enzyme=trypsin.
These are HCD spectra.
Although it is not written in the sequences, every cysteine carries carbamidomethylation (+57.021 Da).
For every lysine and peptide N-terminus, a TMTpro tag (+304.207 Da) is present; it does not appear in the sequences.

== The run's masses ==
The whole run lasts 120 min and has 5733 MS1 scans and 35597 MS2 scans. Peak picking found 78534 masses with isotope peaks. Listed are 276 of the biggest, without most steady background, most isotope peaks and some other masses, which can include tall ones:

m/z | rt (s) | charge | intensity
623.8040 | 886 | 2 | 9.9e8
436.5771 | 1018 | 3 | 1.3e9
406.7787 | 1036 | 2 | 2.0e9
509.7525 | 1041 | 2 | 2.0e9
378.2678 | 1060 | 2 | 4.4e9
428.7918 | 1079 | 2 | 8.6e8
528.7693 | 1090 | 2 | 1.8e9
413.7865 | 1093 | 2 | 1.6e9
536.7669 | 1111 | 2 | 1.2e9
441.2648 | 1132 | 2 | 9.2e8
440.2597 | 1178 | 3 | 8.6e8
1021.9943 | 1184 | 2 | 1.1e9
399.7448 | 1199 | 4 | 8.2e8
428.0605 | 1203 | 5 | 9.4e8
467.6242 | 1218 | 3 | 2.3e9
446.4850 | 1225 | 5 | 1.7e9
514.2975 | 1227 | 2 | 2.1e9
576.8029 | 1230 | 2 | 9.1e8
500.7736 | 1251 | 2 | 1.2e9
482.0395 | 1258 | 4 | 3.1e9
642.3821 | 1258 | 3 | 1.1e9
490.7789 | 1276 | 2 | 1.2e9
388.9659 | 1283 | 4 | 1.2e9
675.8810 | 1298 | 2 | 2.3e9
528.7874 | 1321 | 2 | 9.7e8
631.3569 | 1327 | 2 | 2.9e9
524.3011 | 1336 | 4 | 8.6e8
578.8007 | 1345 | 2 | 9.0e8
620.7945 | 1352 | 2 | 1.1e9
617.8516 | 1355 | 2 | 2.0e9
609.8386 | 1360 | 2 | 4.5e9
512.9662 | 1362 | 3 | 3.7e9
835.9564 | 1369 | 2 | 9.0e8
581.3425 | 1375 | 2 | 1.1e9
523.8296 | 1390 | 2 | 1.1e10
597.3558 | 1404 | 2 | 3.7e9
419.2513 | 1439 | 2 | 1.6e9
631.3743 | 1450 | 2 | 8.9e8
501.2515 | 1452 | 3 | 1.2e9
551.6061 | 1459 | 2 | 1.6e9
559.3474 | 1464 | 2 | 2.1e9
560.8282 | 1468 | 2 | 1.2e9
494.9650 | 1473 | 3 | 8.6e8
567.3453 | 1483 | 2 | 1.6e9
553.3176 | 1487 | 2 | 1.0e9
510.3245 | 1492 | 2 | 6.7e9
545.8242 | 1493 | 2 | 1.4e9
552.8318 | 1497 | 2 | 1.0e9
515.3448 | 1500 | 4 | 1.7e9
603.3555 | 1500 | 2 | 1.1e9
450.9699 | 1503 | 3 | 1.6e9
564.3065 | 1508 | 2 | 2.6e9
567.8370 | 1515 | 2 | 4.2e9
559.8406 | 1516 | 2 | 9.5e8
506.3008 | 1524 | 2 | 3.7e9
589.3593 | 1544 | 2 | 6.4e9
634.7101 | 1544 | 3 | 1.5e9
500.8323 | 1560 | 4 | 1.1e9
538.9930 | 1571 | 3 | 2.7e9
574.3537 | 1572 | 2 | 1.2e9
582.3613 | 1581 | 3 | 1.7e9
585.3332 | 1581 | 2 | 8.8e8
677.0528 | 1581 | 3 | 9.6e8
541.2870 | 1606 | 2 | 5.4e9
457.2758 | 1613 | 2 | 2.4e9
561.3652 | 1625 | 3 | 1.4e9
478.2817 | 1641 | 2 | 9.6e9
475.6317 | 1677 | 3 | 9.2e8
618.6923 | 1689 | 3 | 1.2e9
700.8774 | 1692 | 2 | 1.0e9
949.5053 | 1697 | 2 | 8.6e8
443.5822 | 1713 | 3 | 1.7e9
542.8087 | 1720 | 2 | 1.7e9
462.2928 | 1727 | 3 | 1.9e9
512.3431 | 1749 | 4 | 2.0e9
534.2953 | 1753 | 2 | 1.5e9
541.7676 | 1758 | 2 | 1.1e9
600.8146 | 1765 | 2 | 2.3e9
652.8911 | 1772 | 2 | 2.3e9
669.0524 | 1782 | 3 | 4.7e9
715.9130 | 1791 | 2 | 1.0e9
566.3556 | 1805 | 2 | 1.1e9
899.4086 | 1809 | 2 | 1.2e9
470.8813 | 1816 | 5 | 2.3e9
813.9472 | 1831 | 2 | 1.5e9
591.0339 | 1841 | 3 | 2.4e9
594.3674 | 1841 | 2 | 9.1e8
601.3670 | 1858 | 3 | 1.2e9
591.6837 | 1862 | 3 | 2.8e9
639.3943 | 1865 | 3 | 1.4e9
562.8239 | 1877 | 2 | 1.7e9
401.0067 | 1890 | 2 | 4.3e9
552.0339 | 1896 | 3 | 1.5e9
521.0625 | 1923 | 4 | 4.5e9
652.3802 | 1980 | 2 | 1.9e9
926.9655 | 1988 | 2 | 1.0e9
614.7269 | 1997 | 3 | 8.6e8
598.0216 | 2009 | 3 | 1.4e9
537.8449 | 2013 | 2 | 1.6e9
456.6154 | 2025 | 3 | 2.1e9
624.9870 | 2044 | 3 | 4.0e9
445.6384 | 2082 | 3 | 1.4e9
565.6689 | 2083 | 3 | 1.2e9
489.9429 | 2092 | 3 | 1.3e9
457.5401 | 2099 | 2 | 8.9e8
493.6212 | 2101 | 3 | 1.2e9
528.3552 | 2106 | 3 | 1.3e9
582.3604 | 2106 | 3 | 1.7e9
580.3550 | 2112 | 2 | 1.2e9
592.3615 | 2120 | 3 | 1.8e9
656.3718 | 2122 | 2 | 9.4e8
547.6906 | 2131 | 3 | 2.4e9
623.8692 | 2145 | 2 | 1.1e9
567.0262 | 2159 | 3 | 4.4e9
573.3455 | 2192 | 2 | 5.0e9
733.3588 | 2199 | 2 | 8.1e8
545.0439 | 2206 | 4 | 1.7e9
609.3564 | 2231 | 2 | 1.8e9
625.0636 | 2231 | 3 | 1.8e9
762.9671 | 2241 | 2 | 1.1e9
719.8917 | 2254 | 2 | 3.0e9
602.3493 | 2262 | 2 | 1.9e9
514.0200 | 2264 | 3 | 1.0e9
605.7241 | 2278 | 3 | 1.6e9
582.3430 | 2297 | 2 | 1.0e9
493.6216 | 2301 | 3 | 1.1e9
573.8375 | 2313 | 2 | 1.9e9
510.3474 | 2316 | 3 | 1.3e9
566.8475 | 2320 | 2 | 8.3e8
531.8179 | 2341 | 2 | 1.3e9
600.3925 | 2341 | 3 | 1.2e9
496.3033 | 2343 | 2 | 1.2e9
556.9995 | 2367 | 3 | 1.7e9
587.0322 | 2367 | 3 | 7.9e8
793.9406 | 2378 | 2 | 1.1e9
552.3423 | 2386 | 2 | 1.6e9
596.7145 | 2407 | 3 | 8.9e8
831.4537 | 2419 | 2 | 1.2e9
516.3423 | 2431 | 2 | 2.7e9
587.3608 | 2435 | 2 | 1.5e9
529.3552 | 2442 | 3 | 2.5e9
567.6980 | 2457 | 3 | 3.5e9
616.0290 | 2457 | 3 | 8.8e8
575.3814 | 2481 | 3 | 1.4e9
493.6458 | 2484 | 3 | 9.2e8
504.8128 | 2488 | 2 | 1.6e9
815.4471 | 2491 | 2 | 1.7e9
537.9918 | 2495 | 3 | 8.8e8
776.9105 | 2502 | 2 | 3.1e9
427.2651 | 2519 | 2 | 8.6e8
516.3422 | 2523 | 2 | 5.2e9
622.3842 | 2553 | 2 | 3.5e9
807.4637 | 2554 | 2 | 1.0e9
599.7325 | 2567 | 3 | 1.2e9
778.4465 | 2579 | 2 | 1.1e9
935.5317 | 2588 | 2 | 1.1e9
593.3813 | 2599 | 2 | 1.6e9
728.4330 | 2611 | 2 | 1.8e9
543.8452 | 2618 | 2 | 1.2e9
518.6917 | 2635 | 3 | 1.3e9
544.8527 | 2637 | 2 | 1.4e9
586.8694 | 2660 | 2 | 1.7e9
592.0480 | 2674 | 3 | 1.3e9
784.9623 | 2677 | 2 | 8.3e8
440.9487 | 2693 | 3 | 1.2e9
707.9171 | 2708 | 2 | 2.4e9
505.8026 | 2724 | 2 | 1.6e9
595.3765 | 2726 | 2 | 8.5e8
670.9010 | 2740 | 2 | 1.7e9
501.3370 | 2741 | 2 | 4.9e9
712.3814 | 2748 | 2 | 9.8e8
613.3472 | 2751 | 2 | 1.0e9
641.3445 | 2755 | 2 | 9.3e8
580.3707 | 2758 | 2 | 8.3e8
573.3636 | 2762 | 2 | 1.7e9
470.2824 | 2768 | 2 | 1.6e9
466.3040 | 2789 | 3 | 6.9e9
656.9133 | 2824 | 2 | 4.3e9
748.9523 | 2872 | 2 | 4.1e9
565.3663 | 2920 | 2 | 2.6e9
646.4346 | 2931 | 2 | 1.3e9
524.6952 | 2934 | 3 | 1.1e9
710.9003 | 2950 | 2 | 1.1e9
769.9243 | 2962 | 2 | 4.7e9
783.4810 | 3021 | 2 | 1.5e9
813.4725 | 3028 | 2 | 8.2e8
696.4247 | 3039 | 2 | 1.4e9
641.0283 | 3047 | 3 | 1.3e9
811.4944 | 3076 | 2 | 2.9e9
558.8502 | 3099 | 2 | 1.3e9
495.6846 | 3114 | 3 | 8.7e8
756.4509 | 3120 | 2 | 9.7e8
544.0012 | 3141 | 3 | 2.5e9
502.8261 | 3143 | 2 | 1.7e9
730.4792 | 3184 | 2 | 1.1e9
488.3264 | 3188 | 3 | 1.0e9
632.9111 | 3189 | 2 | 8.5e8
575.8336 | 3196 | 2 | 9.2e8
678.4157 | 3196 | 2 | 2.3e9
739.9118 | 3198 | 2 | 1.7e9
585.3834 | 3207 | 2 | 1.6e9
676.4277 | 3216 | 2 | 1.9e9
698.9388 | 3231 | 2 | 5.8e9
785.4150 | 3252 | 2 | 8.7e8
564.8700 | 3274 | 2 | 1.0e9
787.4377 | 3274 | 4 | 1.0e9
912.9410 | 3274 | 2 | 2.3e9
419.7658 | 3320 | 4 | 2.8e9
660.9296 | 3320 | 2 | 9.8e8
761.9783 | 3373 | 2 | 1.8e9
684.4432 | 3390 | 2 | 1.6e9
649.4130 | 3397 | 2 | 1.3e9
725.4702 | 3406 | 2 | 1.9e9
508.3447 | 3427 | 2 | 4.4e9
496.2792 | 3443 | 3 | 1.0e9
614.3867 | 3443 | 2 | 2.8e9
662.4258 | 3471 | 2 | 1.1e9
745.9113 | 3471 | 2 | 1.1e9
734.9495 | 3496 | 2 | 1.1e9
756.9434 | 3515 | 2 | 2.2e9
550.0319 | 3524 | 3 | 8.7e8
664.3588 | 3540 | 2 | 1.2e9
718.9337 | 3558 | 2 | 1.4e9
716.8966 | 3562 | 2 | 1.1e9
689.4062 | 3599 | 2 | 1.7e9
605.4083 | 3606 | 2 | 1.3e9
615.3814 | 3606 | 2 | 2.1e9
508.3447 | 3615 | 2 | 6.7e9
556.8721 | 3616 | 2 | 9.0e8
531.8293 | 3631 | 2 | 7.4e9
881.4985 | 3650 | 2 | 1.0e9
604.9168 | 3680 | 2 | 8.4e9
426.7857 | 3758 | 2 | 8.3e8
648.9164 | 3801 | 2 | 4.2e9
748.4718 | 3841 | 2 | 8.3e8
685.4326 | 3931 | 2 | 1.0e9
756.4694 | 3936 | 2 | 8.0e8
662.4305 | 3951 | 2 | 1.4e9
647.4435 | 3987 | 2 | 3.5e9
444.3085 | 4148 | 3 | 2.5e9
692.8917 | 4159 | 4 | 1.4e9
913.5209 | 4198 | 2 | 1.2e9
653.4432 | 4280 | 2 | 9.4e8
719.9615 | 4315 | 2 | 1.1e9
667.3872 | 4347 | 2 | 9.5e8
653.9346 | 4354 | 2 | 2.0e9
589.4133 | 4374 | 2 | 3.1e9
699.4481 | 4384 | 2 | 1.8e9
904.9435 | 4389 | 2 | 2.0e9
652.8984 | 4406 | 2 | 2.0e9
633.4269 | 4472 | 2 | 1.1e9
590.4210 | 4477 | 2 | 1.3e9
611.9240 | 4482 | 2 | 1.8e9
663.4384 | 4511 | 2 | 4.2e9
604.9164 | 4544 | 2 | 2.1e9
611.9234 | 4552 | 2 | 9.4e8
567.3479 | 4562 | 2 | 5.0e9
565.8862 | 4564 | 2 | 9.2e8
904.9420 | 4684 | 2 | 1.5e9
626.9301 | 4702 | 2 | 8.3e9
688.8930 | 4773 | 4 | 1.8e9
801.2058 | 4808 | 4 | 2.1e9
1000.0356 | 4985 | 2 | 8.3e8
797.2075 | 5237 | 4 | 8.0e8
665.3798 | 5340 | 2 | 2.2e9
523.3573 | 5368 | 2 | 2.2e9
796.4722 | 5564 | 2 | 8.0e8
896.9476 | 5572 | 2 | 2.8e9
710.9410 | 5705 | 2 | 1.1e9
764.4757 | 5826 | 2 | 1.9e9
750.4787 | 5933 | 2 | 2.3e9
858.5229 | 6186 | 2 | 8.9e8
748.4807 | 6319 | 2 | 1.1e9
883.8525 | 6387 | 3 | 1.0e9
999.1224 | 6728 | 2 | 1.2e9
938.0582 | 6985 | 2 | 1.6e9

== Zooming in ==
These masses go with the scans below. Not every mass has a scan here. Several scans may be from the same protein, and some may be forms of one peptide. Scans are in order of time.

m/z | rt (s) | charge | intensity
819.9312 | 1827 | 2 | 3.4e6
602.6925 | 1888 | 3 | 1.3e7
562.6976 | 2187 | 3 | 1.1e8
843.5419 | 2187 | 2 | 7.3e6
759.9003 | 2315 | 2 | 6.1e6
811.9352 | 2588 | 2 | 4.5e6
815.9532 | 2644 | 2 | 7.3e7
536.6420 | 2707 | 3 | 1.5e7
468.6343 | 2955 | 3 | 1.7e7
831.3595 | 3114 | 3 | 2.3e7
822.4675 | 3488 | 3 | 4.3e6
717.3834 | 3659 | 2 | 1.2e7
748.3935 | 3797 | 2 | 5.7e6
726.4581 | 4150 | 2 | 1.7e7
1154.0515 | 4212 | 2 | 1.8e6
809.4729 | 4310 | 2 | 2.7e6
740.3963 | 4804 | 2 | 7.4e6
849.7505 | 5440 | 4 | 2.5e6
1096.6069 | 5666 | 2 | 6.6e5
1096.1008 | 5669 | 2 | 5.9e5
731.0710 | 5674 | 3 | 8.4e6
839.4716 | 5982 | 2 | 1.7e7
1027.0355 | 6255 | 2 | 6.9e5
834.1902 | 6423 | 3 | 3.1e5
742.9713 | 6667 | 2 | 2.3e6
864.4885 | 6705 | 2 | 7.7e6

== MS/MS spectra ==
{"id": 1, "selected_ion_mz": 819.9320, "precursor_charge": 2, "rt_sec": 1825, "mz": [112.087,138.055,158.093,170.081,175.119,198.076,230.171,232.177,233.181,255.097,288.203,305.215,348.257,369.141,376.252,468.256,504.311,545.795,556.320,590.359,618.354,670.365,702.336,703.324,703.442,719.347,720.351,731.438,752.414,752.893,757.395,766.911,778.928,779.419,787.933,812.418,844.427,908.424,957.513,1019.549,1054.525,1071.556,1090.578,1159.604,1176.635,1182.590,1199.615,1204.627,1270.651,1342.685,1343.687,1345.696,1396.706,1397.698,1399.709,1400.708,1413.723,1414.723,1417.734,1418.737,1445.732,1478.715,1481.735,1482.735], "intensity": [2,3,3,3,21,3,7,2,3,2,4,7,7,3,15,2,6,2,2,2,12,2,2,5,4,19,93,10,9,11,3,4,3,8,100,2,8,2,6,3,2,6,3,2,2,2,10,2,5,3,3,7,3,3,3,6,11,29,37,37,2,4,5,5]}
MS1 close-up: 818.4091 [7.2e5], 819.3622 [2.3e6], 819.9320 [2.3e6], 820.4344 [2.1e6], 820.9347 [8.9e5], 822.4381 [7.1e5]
Peak identities: immonium R-NH3 (112.087), y1-NH3 (158.093), y1 (175.119), y2 (288.203), tag ion (305.215), a1 (348.257), b1 (376.252), b2 (504.311), y5-CH4SO (556.320), a3 (590.359), b3 (618.354), y6-CH4SO (670.365), a4 (703.442), b4 (731.438), y7-CH4SO (757.395), prec-CH4SO 2+ (787.933), y8-CH4SO (844.427), y8 (908.424), y9-CH4SO (957.513), b7 (1019.549), y10-CH4SO (1071.556), b8 (1090.578), a9 (1176.635), y11-CH4SO (1199.615), b9 (1204.627)
Proposed peptide: AQNISSNANM[+15.9949]LR (90%)

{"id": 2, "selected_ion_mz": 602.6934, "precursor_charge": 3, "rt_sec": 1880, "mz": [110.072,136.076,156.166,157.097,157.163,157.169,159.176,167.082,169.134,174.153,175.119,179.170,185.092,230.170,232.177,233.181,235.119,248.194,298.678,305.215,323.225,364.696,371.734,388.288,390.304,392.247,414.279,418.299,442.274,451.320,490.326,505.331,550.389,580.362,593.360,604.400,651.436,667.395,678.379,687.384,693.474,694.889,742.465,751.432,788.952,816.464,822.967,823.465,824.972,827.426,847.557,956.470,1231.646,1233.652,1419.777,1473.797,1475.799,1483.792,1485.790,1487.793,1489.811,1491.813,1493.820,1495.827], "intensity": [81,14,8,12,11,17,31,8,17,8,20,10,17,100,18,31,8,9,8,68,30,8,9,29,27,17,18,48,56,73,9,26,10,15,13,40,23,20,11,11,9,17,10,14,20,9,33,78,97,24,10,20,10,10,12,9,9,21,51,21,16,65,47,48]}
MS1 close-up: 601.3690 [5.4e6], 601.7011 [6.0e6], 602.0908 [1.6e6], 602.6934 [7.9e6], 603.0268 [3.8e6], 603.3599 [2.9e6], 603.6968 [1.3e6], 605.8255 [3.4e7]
Peak identities: tag ion (305.215), a1 (390.304), b1 (418.299), y1 (451.320), b3 2+ (490.326), y2 (580.362), y3 (667.395), b6 2+ (678.379), y6 2+ (694.889), y4 (827.426), y5 (956.470)
Proposed peptide: IKECSEK (99%)

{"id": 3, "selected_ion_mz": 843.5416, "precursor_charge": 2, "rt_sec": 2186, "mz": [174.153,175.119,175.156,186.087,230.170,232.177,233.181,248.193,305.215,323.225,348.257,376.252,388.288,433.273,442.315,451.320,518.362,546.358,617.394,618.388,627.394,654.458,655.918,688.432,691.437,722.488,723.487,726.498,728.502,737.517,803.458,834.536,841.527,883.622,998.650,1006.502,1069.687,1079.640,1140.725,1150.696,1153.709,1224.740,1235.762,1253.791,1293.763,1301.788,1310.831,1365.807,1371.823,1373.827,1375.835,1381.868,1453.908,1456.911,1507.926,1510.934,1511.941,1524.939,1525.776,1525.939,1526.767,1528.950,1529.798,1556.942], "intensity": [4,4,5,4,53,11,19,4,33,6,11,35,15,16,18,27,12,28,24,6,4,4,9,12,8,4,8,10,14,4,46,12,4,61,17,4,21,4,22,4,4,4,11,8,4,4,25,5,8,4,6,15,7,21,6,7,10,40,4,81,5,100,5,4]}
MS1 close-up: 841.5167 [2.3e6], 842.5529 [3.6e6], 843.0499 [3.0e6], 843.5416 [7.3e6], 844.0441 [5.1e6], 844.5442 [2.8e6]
Peak identities: tag ion (305.215), a1 (348.257), b1 (376.252), b2 (433.273), y1 (451.320), a3 (518.362), b3 (546.358), b4 (617.394), b7 2+ (618.388), y7 2+ (655.918), b5 (688.432), b6 (803.458), prec-H2O 2+ (834.536), y2 (883.622), y3 (998.650), y4 (1069.687), y5 (1140.725), b7 (1235.762), y7 (1310.831)
Proposed peptide: AGLAADKK (99%)

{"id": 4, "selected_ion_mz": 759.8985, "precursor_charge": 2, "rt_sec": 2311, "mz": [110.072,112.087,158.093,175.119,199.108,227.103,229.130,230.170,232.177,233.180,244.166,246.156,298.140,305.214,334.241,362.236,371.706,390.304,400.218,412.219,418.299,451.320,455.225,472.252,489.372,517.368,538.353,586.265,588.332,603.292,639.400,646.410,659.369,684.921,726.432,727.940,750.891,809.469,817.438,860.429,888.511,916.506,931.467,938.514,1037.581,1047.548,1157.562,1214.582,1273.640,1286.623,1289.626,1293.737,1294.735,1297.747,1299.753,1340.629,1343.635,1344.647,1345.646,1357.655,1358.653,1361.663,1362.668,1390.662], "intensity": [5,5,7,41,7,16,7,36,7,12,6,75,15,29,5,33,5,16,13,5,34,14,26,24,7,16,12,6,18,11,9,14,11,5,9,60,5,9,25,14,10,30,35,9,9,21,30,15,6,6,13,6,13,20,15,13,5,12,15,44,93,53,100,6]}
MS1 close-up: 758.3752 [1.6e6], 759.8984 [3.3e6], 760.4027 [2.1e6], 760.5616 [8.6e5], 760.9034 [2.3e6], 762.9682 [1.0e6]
Peak identities: immonium R-NH3 (112.087), y1-NH3 (158.093), y1 (175.119), y2-NH3 (229.130), y2 (246.156), PEA internal (298.140), tag ion (305.214), a1 (334.241), b1 (362.236), y4-NH3 (455.225), y4 (472.252), y5-NH3 (586.265), b3 (588.332), y5 (603.292), b4 (659.369), prec-H2O 2+ (750.891), b6 (817.438), y8 (860.429), a7 (888.511), b7 (916.506), y9 (931.467), b8 (1047.548), y11 (1157.562), b10 (1273.640)
Proposed peptide: GPEATGVMPEAR (99%)

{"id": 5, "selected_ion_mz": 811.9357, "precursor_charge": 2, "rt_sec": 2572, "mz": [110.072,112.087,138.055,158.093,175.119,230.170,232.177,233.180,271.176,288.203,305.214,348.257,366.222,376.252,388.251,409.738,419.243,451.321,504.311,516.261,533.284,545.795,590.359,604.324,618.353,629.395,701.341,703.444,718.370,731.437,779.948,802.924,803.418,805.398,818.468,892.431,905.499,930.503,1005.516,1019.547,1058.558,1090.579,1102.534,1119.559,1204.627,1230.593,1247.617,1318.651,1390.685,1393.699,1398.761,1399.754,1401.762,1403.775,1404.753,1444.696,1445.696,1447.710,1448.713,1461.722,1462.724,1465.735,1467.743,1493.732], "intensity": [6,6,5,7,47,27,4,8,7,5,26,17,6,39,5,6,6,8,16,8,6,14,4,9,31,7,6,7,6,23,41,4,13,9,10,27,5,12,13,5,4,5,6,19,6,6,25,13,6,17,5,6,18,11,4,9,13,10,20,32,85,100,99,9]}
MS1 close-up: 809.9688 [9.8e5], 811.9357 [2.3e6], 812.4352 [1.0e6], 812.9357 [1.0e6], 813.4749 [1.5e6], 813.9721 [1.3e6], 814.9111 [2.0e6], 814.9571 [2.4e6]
Compared with scan 1, this peptide measures about 15.99 Da lighter. Recurring here: scan 1's b2, b3, b4, b7, b8, b9, y1 and y2. Shifted by that mass: scan 1's y8 to 892.431.
Peak identities: immonium R-NH3 (112.087), y1-NH3 (158.093), y1 (175.119), y2-NH3 (271.176), y2 (288.203), tag ion (305.214), a1 (348.257), b1 (376.252), y3 (419.243), b2 (504.311), y4-NH3 (516.261), y4 (533.284), a3 (590.359), y5 (604.324), b3 (618.353), y6-NH3 (701.341), a4 (703.444), y6 (718.370), b4 (731.437), prec-H2O 2+ (802.924), prec-NH3 2+ (803.418), y7 (805.398), b5 (818.468), y8 (892.431), b6 (905.499), y9 (1005.516), b7 (1019.547), b8 (1090.579), y10-NH3 (1102.534), y10 (1119.559), b9 (1204.627), y11-NH3 (1230.593), y11 (1247.617)
Proposed peptide: AQNISSNANMLR (99%)

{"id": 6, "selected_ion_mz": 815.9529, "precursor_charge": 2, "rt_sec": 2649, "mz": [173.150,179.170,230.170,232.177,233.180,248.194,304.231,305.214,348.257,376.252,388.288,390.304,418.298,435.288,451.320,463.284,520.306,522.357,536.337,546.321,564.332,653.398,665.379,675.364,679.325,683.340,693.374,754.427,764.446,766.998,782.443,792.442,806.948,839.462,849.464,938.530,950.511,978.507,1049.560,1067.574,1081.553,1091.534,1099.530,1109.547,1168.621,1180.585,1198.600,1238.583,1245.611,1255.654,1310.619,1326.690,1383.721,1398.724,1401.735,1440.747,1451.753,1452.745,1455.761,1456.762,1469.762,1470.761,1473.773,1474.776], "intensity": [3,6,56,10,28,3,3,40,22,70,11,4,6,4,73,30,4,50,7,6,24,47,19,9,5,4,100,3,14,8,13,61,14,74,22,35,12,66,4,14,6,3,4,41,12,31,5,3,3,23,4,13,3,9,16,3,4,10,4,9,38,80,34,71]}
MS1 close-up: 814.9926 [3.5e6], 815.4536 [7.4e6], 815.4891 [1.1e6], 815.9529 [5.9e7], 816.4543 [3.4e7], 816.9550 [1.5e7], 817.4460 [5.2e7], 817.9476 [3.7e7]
Peak identities: tag ion (305.214), a1 (348.257), b1 (376.252), a2 (435.288), y1 (451.320), b2 (463.284), y2 (522.357), a3 (536.337), b3-H2O (546.321), b3 (564.332), y3 (653.398), a4 (665.379), b4-H2O (675.364), b4 (693.374), a5 (764.446), y4 (782.443), b5 (792.442), prec-H2O 2+ (806.948), y5 (839.462), b6 (849.464), y6 (938.530), a7 (950.511), b7 (978.507), y7-H2O (1049.560), y7 (1067.574), a8 (1081.553), b8-H2O (1091.534), b8 (1109.547), y8 (1168.621), b9 (1180.585), y9 (1255.654)
Proposed peptide: ASTEVGEMAK (99%)

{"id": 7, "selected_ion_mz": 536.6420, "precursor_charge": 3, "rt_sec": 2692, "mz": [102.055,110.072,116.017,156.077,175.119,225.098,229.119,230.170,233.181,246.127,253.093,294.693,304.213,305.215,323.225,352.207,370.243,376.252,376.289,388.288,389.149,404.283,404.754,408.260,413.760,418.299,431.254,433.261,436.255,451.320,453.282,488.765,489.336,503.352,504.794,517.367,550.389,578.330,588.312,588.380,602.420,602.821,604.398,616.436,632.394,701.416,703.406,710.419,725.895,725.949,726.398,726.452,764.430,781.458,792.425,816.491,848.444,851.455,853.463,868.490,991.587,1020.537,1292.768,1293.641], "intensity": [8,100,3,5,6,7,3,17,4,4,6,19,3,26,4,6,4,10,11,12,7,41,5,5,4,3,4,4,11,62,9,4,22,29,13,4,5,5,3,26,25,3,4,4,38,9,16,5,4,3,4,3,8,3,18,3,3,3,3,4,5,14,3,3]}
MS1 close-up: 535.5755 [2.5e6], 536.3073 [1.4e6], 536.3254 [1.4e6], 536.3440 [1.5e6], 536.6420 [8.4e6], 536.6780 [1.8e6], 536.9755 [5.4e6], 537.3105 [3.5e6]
Peak identities: immonium E (102.055), immonium H (110.072), DH-CO internal (225.098), VE internal (229.119), DH internal (253.093), y2 2+ (294.693), tag ion (305.215), y3 2+ (352.207), a1 (376.289), VEC internal (389.149), b1 (404.283), y1 (451.320), y5 2+ (488.765), b2 (503.352), y2 (588.380), y7 2+ (602.821), a3 (604.398), b3 (632.394), y3 (703.406), a4 (764.430), b4 (792.425), y4 (816.491), b6 (1020.537)
Proposed peptide: VVECIDHK (99%)
Likely also present: ALIHSACVK [z=3] - b2 (489.336), y2 (550.389), b3 (602.420), y3 (710.419), y4 (781.458), y5 (868.490)

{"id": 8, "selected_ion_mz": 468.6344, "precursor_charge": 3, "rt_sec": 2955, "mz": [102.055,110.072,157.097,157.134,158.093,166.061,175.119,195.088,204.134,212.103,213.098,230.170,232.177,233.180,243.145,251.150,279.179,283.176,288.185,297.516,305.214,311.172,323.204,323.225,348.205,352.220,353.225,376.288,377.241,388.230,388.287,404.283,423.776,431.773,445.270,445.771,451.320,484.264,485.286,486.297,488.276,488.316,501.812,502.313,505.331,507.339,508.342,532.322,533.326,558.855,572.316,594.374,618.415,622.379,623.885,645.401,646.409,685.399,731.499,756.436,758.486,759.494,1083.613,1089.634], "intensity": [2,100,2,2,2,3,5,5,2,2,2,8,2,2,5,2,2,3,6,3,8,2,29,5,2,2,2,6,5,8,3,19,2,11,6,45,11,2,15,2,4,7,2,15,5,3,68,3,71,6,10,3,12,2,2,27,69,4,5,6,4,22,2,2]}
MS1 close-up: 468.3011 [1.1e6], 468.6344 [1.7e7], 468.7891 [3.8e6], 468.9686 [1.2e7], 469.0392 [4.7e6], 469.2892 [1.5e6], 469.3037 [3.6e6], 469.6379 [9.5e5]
Peak identities: immonium E (102.055), immonium H (110.072), HG internal (195.088), IH internal (251.150), tag ion (305.214), y3 2+ (323.204), a1 (376.288), b1 (404.283), y1 (451.320), a2 (505.331), y2 (508.342), b2 (533.326), a3 (618.415), y3 (645.401), b3 (646.409), a4 (731.499), y4 (758.486), b4 (759.494)
Proposed peptide: VELIHGK (99%)

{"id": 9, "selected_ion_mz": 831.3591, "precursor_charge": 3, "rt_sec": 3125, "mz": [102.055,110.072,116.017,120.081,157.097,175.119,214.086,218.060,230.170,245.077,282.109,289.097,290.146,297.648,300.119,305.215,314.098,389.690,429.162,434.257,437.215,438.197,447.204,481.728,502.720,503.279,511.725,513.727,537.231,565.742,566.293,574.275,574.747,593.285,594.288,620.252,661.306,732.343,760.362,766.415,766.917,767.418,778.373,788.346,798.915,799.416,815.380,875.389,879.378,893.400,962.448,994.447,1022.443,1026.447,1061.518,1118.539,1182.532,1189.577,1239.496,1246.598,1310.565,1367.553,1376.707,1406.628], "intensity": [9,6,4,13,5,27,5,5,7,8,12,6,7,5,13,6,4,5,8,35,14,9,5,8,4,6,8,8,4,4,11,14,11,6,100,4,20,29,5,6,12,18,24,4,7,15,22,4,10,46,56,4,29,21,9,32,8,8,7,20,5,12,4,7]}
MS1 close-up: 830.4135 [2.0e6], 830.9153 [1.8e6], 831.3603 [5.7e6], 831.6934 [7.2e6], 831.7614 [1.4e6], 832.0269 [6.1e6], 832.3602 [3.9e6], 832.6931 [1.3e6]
Peak identities: immonium E (102.055), immonium H (110.072), immonium F (120.081), GV internal (157.097), y1 (175.119), CG internal (218.060), DE internal (245.077), PSD-H2O internal (282.109), CGA internal (289.097), y2 (290.146), PSD internal (300.119), tag ion (305.215), PSDE internal (429.162), b1 (434.257), y3 (437.215), y8-CH4SO 2+ (481.728), y8 2+ (513.727), a2 (566.293), y4 (574.275), b2 (594.288), y5 (661.306), y6 (732.343), b4-H2O (760.362), b4 (778.373), y7-CH4SO (815.380), b5-H2O (875.389), y7 (879.378), b5 (893.400), y8-CH4SO (962.448), a6 (994.447), b6 (1022.443), y8 (1026.447), y9-CH4SO (1061.518), y10-CH4SO (1118.539), y10 (1182.532), y11-CH4SO (1189.577), b8 (1239.496), y12-CH4SO (1246.598), b10 (1367.553), y13-CH4SO (1406.628)
Proposed peptide: ECPSDECGAGVFM[+15.9949]ASHFDR (99%)

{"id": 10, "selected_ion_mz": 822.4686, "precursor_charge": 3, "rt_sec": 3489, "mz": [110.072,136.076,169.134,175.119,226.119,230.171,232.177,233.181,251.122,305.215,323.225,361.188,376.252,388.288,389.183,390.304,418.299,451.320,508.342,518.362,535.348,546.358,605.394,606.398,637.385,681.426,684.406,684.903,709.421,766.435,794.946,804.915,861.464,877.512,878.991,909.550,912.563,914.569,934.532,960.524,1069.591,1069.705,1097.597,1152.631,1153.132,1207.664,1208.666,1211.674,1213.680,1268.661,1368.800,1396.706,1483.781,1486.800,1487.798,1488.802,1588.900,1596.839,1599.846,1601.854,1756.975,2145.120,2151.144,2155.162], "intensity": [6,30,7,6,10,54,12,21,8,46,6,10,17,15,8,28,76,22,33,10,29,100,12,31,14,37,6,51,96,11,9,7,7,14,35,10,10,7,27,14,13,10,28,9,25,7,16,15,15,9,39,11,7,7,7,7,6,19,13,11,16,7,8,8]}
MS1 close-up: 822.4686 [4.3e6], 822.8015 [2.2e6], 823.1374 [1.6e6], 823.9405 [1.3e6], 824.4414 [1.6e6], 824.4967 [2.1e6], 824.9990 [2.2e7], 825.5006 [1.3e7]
Peak identities: immonium Y (136.076), PAG internal (226.119), tag ion (305.215), QYP internal (389.183), a1 (390.304), b1 (418.299), y1 (451.320), y2 (508.342), a2 (518.362), y4 2+ (535.348), b2 (546.358), y3 (637.385), a3 (681.426), y7 2+ (684.903), b3 (709.421), y8 2+ (766.435), y9 2+ (794.946), PSDKE internal (861.464), b5 (877.512), y11 2+ (878.991), b6 (934.532), y12 2+ (960.524), b7 (1097.597), y7 (1368.800), b10 (1396.706), y11 (1756.975)
Proposed peptide: LQYPAGYPSDKEGK (99%)

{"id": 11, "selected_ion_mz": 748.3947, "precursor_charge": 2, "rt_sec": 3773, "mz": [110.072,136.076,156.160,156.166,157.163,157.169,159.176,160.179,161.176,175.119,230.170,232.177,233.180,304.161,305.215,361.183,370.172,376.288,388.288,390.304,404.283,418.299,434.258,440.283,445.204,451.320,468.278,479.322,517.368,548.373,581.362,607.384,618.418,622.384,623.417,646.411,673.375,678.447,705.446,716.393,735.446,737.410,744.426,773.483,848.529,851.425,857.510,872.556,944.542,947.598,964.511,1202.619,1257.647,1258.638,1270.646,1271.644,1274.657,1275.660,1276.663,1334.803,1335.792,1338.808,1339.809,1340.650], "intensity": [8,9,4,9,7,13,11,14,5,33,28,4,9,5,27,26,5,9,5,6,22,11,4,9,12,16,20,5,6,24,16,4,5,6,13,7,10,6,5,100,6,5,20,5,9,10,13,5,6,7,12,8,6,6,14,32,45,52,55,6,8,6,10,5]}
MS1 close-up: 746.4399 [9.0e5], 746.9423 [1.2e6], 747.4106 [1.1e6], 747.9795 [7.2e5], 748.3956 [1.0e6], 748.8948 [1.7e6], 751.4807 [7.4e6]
Peak identities: immonium Y (136.076), y1 (175.119), y2 (304.161), tag ion (305.215), a1 (440.283), b1 (468.278), b2 (581.362), prec-CH4SO 2+ (716.393), b3 (744.426), y7-CH4SO (851.425), b4 (857.510), b5 (944.542), y8-CH4SO (964.511)
Proposed peptide: YLYLSTM[+15.9949]ER (90%)

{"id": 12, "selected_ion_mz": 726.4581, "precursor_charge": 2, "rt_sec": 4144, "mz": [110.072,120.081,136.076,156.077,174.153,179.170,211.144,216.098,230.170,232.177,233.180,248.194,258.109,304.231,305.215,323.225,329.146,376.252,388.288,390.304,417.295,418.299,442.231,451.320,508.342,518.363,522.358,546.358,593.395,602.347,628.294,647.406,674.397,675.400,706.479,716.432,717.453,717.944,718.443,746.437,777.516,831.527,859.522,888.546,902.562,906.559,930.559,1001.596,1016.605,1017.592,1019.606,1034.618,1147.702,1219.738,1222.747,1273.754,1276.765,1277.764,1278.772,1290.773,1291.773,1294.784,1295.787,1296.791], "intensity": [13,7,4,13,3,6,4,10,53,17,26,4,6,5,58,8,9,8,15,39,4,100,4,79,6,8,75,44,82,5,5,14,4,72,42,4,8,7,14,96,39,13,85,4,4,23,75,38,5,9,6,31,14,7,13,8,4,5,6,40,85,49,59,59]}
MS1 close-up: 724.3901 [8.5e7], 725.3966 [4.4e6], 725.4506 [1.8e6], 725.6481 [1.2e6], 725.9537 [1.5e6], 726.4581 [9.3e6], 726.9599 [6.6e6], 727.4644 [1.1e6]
Peak identities: QE internal (258.109), tag ion (305.215), QEA internal (329.146), a1 (390.304), b1 (418.299), QEAL internal (442.231), y1 (451.320), a2 (518.363), y2 (522.358), b2 (546.358), y3 (593.395), a3 (647.406), b3 (675.400), y4 (706.479), prec-H2O 2+ (717.453), prec-NH3 2+ (717.944), a4 (718.443), b4 (746.437), y5 (777.516), a5 (831.527), b5 (859.522), y6-H2O (888.546), a6 (902.562), y6 (906.559), b6 (930.559), b7 (1001.596), y7-H2O (1016.605), y7-NH3 (1017.592), y7 (1034.618)
Proposed peptide: LQEALAAK (99%)

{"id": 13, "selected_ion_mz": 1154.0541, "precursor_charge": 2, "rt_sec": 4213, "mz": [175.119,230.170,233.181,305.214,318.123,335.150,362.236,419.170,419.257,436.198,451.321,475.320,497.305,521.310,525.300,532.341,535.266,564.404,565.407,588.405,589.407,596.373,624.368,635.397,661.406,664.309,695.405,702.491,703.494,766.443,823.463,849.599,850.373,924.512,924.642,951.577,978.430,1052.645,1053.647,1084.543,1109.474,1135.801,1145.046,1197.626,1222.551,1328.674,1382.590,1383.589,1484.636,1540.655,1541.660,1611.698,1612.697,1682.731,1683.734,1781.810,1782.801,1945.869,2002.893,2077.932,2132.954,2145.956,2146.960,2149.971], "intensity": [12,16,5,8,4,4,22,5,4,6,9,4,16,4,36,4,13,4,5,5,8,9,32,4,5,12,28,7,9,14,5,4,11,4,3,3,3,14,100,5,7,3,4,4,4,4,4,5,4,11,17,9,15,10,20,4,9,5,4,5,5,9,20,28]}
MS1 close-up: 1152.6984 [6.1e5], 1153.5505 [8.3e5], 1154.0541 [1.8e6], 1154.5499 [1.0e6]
Peak identities: y1 (175.119), tag ion (305.214), y2-NH3 (318.123), y2 (335.150), b1 (362.236), y3-NH3 (419.170), y3 (436.198), a2 (497.305), b2 (525.300), y4 (535.266), a3 (596.373), b3 (624.368), y5 (664.309), b4 (695.405), b5 (766.443), b6 (823.463), y7 (850.373), b7 (924.512), y8 (978.430), b8 (1084.543), y9 (1109.474), prec-NH3 2+ (1145.046), b9 (1197.626), y10 (1222.551), b10 (1328.674), y11 (1382.590), y11 isotope (1383.589), y13 (1540.655), y13 isotope (1541.660), y14 (1611.698), y14 isotope (1612.697), y15 (1682.731), y15 isotope (1683.734), y16 (1781.810), y16 isotope (1782.801)
Proposed peptide: GYVAAGTCLMQGEEVTCR via the M+1 peak (99%)

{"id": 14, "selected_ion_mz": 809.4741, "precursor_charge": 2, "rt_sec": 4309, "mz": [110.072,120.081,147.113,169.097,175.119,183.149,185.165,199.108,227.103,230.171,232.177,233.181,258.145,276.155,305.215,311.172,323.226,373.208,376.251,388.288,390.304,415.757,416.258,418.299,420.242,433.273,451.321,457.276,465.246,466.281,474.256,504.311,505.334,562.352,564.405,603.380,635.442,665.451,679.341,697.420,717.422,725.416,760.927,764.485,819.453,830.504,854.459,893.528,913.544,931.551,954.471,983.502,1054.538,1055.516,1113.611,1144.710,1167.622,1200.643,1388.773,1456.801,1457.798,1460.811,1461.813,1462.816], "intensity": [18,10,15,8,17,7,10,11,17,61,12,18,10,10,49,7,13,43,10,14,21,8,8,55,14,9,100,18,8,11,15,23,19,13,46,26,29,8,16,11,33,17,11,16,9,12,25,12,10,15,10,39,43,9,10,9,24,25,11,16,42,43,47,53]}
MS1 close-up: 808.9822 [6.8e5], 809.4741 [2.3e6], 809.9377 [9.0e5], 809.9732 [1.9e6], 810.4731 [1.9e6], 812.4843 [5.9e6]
Peak identities: tag ion (305.215), a1 (390.304), b1 (418.299), y1 (451.321), b2 (505.334), b3 (562.352), y2 (564.405), y3 (635.442), a4 (697.420), b4 (725.416), y4 (764.485), b5 (854.459), y5 (893.528), b6 (983.502), b7 (1054.538), y7 (1113.611), b8 (1167.622), y8 (1200.643)
Proposed peptide: LSGYEEALK (99%)
Likely also present: CVDFQTLK [z=2] - y3 (665.451), b3 (679.341), b5 (954.471), b6 (1055.516)

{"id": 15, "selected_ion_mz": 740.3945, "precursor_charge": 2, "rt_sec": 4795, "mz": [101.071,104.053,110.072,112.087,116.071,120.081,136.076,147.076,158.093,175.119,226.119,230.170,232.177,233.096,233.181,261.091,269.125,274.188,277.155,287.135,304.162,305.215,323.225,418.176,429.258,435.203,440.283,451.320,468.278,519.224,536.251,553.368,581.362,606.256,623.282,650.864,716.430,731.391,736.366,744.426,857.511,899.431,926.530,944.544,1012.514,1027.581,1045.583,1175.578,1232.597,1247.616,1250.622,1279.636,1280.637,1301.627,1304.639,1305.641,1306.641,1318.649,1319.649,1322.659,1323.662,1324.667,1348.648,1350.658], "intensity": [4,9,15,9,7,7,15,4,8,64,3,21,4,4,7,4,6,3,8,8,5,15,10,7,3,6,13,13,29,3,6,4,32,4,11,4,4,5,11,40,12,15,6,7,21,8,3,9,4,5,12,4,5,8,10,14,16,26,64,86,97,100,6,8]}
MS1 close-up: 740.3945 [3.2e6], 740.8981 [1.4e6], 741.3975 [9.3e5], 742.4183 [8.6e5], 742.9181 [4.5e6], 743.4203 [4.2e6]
Relative to scan 11, the neutral mass is about 16.00 Da lighter. The peaks in common include that scan's b1, b2, b3, b4, b5, y1 and y2.
Peak identities: immonium M (104.053), immonium R-NH3 (112.087), immonium Y (136.076), y1-NH3 (158.093), y1 (175.119), y2-NH3 (287.135), y2 (304.162), tag ion (305.215), y3-NH3 (418.176), y3 (435.203), a1 (440.283), b1 (468.278), y4-NH3 (519.224), y4 (536.251), a2 (553.368), b2 (581.362), y5-NH3 (606.256), y5 (623.282), a3 (716.430), prec-H2O 2+ (731.391), y6 (736.366), b3 (744.426), b4 (857.511), y7 (899.431), b5-H2O (926.530), b5 (944.544), y8 (1012.514), b6-H2O (1027.581), b6 (1045.583)
Proposed peptide: YLYLSTMER (99%)

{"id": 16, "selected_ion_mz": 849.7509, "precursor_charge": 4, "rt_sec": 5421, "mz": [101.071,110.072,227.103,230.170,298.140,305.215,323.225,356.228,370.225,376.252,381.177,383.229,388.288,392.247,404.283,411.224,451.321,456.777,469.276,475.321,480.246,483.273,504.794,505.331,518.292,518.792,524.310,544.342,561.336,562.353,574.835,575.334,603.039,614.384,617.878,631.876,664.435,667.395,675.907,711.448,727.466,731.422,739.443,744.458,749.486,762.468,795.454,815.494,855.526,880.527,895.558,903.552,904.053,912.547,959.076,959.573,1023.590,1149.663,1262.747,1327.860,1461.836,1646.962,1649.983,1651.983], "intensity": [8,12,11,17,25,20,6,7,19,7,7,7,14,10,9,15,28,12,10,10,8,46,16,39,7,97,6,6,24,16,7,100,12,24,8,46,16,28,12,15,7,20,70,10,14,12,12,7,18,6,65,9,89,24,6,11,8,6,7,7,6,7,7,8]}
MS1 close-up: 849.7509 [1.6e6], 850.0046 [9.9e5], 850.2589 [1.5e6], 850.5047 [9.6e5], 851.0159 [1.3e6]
Peak identities: immonium Q (101.071), immonium H (110.072), PE internal (227.103), PEA internal (298.140), tag ion (305.215), b4 2+ (370.225), PPDA internal (381.177), b1 (392.247), PEAL internal (411.224), y1 (451.321), PPDAV internal (480.246), b6 2+ (483.273), b2 (505.331), b7 2+ (518.792), PEALL internal (524.310), b8 2+ (575.334), y11 3+ (603.039), y2 (614.384), b9 2+ (631.876), y6 2+ (664.435), b10 2+ (667.395), a4 (711.448), y3 (727.466), b11 2+ (731.422), b4 (739.443), y8 2+ (749.486), b12 2+ (795.454), PDAVK internal (815.494), y10 2+ (855.526), y5 (895.558), y11 2+ (904.053), PPDAVK internal (912.547), y12-H2O 2+ (959.076), y12-NH3 2+ (959.573), y13-NH3 2+ (1023.590), b8 (1149.663), b9 (1262.747), y6 (1327.860), b11 (1461.836)
Proposed peptide: SLPHPEALLAQQPPDAVKPAIYK (99%)

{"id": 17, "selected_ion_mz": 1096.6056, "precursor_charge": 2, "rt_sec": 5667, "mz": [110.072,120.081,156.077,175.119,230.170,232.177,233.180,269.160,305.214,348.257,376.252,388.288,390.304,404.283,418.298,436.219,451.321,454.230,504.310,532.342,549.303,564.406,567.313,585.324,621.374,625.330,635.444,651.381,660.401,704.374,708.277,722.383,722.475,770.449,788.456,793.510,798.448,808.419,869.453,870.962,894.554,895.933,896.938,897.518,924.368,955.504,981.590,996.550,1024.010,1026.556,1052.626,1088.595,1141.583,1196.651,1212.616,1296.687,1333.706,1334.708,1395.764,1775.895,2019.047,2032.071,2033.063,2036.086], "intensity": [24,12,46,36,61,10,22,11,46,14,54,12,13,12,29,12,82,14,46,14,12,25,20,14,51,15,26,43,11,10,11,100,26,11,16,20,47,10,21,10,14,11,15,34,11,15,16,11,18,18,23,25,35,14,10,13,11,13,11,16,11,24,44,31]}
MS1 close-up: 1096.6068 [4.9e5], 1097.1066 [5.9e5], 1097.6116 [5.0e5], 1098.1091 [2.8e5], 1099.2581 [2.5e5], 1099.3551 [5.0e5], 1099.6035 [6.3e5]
Peak identities: immonium H (110.072), immonium F (120.081), y1 (175.119), tag ion (305.214), a1 (390.304), b1 (418.298), b2 (532.342), y5 (621.374), b3 (660.401), b4-H2O (770.449), b4 (788.456), b6 (996.550)
Proposed peptide: LNQQAHQLAFDSVFLR via the M+1 peak (80%); something unlisted (20%)

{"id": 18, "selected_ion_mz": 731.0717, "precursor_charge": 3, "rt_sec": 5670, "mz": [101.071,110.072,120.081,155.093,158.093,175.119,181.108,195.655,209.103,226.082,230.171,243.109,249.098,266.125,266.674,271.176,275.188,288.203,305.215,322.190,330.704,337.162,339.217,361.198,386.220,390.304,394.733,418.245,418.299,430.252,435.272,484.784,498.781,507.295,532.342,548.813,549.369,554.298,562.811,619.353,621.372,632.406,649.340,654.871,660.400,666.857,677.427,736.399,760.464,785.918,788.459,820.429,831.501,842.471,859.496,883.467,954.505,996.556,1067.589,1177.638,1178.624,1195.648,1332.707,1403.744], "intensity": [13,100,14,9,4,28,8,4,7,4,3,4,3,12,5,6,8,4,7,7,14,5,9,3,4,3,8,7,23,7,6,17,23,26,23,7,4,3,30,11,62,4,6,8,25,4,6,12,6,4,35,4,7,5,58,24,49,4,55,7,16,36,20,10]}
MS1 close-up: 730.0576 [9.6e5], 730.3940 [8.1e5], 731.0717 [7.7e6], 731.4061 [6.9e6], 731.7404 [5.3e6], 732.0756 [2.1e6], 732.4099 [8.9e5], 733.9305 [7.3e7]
Peak identities: immonium Q (101.071), immonium H (110.072), immonium F (120.081), y1-NH3 (158.093), y1 (175.119), AH-CO internal (181.108), AH internal (209.103), NQ internal (243.109), HQ internal (266.125), y2-NH3 (271.176), y2 (288.203), tag ion (305.215), QAH internal (337.162), a1 (390.304), y3-NH3 (418.245), b1 (418.299), y3 (435.272), b6 2+ (498.781), b2 (532.342), b7-NH3 2+ (554.298), b7 2+ (562.811), b8 2+ (619.353), y5 (621.372), a3 (632.406), b9 2+ (654.871), b3 (660.400), y11 2+ (666.857), y6 (736.399), a4 (760.464), b11 2+ (785.918), b4 (788.459), b12-H2O 2+ (820.429), a5 (831.501), b5-NH3 (842.471), b5 (859.496), y7 (883.467), y8 (954.505), b6 (996.556), y9 (1067.589), y10-H2O (1177.638), y10-NH3 (1178.624), y10 (1195.648), y11 (1332.707), y12 (1403.744)
Proposed peptide: LNQQAHQLAFDSVFLR (99%)

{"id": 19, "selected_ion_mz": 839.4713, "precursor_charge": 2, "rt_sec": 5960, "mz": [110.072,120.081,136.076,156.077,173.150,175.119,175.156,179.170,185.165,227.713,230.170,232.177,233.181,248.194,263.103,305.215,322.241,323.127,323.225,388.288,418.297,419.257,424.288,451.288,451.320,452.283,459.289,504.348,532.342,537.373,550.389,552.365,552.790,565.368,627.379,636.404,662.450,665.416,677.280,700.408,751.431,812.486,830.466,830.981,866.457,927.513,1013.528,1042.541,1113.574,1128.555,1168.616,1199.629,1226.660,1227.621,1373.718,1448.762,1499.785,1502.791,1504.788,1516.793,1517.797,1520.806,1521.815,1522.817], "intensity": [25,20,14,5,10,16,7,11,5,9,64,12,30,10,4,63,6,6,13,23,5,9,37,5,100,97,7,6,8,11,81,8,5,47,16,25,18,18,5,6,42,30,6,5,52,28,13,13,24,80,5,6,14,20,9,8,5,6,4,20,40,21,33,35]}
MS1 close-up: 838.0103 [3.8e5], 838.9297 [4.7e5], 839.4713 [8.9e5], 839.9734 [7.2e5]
Peak identities: immonium F (120.081), DF internal (263.103), tag ion (305.215), a1 (424.288), y1 (451.320), b1 (452.283), a2 (537.373), y2 (550.389), b2 (565.368), b3 (636.404), y3 (665.416), b4 (751.431), y4 (812.486), prec-H2O 2+ (830.466), b5 (866.457), y5 (927.513), b6 (1013.528), y6 (1042.541), y7 (1113.574), b7 (1128.555), a8 (1199.629), y8 (1226.660), b8 (1227.621)
Proposed peptide: FLADDFDVK (99%)

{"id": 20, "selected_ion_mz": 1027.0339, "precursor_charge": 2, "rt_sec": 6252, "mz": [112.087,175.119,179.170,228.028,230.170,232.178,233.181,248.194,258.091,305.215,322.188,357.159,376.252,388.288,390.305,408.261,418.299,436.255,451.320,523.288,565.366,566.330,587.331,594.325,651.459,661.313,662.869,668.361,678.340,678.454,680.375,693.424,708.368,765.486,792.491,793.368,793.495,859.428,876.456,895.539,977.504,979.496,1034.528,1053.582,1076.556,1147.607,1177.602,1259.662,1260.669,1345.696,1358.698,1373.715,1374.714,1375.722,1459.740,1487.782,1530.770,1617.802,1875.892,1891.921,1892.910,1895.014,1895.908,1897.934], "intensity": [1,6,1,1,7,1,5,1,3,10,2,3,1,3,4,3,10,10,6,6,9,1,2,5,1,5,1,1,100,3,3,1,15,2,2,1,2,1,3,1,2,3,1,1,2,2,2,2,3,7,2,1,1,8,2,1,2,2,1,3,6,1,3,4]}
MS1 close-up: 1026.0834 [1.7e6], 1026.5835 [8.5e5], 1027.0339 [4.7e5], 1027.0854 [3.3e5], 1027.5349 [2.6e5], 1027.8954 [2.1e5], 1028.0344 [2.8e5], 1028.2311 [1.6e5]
Peak identities: immonium R-NH3 (112.087), y1 (175.119), PC internal (258.091), tag ion (305.215), y2 (322.188), PCV internal (357.159), a1 (408.261), b1 (436.255), b2 (523.288), a3 (566.330), b3 (594.325), y5-NH3 (661.313), y5 (678.340), a4 (680.375), b4 (708.368), y6 (793.368), b6-NH3 (859.428), b6 (876.456), b7 (977.504), b8 (1034.528), y9 (1076.556), b9 (1147.607), y10 (1177.602), y12 (1345.696), b11-NH3 (1358.698), b11 (1375.722), y13 (1459.740), y14 (1530.770), y15 (1617.802)
Proposed peptide: MSANPATGLLDPCVFR (99%)
Likely also present: LFLSFSGSDVQNK [z=2] - y1 (451.320), b2 (565.366), b3 (678.454), y3 (693.424), b4 (765.486), y4 (792.491)

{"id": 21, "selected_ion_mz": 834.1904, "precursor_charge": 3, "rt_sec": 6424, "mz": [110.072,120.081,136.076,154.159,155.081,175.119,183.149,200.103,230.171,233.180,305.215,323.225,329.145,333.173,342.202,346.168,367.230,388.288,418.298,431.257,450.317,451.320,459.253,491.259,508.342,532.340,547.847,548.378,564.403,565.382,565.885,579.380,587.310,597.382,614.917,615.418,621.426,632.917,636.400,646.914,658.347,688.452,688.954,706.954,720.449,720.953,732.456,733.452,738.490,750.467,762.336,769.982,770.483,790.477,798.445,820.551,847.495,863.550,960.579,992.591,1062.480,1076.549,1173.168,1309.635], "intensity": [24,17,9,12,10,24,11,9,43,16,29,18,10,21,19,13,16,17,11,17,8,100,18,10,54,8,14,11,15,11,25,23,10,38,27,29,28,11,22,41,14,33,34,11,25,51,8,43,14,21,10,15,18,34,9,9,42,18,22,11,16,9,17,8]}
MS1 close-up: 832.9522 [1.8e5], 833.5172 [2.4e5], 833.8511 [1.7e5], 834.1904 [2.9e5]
Peak identities: none made
Proposed peptide: no peptide assigned

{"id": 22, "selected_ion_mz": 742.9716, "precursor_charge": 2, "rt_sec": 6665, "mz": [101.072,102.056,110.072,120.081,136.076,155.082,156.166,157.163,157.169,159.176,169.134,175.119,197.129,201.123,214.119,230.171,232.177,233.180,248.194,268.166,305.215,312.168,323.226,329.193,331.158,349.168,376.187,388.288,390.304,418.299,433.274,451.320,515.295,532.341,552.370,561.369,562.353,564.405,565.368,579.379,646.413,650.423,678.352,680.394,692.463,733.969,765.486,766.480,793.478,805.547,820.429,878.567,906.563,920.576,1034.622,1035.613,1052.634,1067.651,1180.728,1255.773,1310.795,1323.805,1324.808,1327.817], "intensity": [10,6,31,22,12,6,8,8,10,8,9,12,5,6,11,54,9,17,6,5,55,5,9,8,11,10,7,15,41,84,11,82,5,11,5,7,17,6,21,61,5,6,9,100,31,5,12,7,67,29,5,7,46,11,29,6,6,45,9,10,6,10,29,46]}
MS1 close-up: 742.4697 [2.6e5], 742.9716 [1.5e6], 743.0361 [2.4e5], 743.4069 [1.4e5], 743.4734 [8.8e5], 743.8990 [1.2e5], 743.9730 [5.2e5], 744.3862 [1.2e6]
Peak identities: immonium Q (101.072), immonium F (120.081), tag ion (305.215), FDL internal (376.187), a1 (390.304), b1 (418.299), y1 (451.320), y2-H2O (561.369), y2-NH3 (562.353), b2 (565.368), y2 (579.379), b3 (680.394), y3 (692.463), prec-H2O 2+ (733.969), a4 (765.486), b4 (793.478), y4 (805.547), a5 (878.567), b5 (906.563), y5 (920.576), b6 (1034.622), y6 (1067.651)
Proposed peptide: LFDLIQK (99%)

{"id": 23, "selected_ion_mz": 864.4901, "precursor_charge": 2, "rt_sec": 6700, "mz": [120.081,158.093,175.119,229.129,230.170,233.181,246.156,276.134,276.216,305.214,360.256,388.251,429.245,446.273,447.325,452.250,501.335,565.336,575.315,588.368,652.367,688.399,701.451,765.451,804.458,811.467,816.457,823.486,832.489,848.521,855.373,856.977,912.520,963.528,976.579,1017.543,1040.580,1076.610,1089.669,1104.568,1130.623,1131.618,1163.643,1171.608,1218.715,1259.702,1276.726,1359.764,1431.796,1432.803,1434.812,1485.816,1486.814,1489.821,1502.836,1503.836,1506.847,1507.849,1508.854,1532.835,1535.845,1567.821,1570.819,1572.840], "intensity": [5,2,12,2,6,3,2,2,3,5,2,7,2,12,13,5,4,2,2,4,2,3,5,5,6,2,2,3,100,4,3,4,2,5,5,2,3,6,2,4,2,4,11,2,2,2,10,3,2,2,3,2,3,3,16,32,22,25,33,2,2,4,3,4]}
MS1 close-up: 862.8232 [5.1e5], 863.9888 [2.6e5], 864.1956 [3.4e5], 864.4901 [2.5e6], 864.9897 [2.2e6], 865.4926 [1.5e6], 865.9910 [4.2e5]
Peak identities: immonium F (120.081), y1-NH3 (158.093), y1 (175.119), y2-NH3 (229.129), y2 (246.156), tag ion (305.214), y4-NH3 (429.245), y4 (446.273), b1 (452.250), b2-CH4SO (501.335), b2 (565.336), y5 (575.315), b3-CH4SO (588.368), b3 (652.367), y6 (688.399), b4-CH4SO (701.451), b4 (765.451), y7 (816.457), prec-CH4SO 2+ (832.489), b5-CH4SO (848.521), b5 (912.520), y8 (963.528), b6-CH4SO (976.579), b6 (1040.580), y9 (1076.610), b7-CH4SO (1089.669), y10 (1163.643), y11-NH3 (1259.702), y11 (1276.726), b11-H2O (1535.845)
Proposed peptide: M[+15.9949]ISLFQIESLAR (99%)

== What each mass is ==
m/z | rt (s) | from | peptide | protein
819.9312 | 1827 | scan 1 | AQNISSNANM[+15.9949]LR | CKAP5
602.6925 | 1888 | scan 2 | IKECSEK | CKAP5
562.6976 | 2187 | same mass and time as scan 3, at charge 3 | AGLAADKK | CKAP5
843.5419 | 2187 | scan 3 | AGLAADKK | CKAP5
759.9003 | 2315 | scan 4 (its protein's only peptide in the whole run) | GPEATGVMPEAR | EHBP1L1 (rests on one peptide)
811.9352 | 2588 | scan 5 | AQNISSNANMLR | CKAP5
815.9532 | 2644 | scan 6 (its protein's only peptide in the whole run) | ASTEVGEMAK | AK4 (rests on one peptide)
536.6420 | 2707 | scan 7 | VVECIDHK | CLK1
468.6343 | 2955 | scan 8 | VELIHGK | CKAP5
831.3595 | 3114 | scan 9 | ECPSDECGAGVFM[+15.9949]ASHFDR | RPS27A
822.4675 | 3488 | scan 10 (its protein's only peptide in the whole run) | LQYPAGYPSDKEGK | UHRF2 (rests on one peptide)
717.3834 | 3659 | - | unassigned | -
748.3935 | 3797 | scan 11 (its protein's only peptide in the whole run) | YLYLSTM[+15.9949]ER | CPSF1 (rests on one peptide)
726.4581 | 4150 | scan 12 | LQEALAAK | GOLGA3
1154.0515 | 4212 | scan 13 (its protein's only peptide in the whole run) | GYVAAGTCLMQGEEVTCR via the M+1 peak | CPSF1 (rests on one peptide)
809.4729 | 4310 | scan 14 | LSGYEEALK | CKAP5
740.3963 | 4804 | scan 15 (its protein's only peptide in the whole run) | YLYLSTMER | CPSF1 (rests on one peptide)
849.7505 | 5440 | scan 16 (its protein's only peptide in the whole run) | SLPHPEALLAQQPPDAVKPAIYK | GTF3C2 (rests on one peptide)
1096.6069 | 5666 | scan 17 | LNQQAHQLAFDSVFLR via the M+1 peak (uncertain) | COG7, if the peptide is right
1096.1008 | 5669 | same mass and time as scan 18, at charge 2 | LNQQAHQLAFDSVFLR | COG7
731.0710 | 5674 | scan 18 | LNQQAHQLAFDSVFLR | COG7
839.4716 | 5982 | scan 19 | FLADDFDVK | COG7
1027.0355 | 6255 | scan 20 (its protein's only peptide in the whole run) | MSANPATGLLDPCVFR | EEIG1 (rests on one peptide)
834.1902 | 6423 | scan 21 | unassigned | -
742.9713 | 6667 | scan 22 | LFDLIQK | CLK1
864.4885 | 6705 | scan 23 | M[+15.9949]ISLFQIESLAR | CKAP5

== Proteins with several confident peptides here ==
- Scans 1, 2, 3, 5, 8, 14 and 23: 6 peptides of Cytoskeleton-associated protein 5 (CKAP5, Q14008). These scans cover residues 25-33, 490-503, 505-512, 1442-1453 and 1621-1632 of its 2032 residues.
- Scans 7 and 22: 2 peptides of Dual specificity protein kinase CLK1 (CLK1, P49759). These scans cover residues 175-182 and 450-456 of its 484 residues.
- Scans 11, 13 and 15: 2 peptides of Cleavage and polyadenylation specificity factor subunit 1 (CPSF1, Q10570). These scans cover residues 1119-1136 and 1407-1415 of its 1443 residues.
- Scans 18 and 19: 2 peptides of Conserved oligomeric Golgi complex subunit 7 (COG7, P83436). These scans cover residues 6-14 and 574-589 of its 770 residues. Scan 17 may belong here too.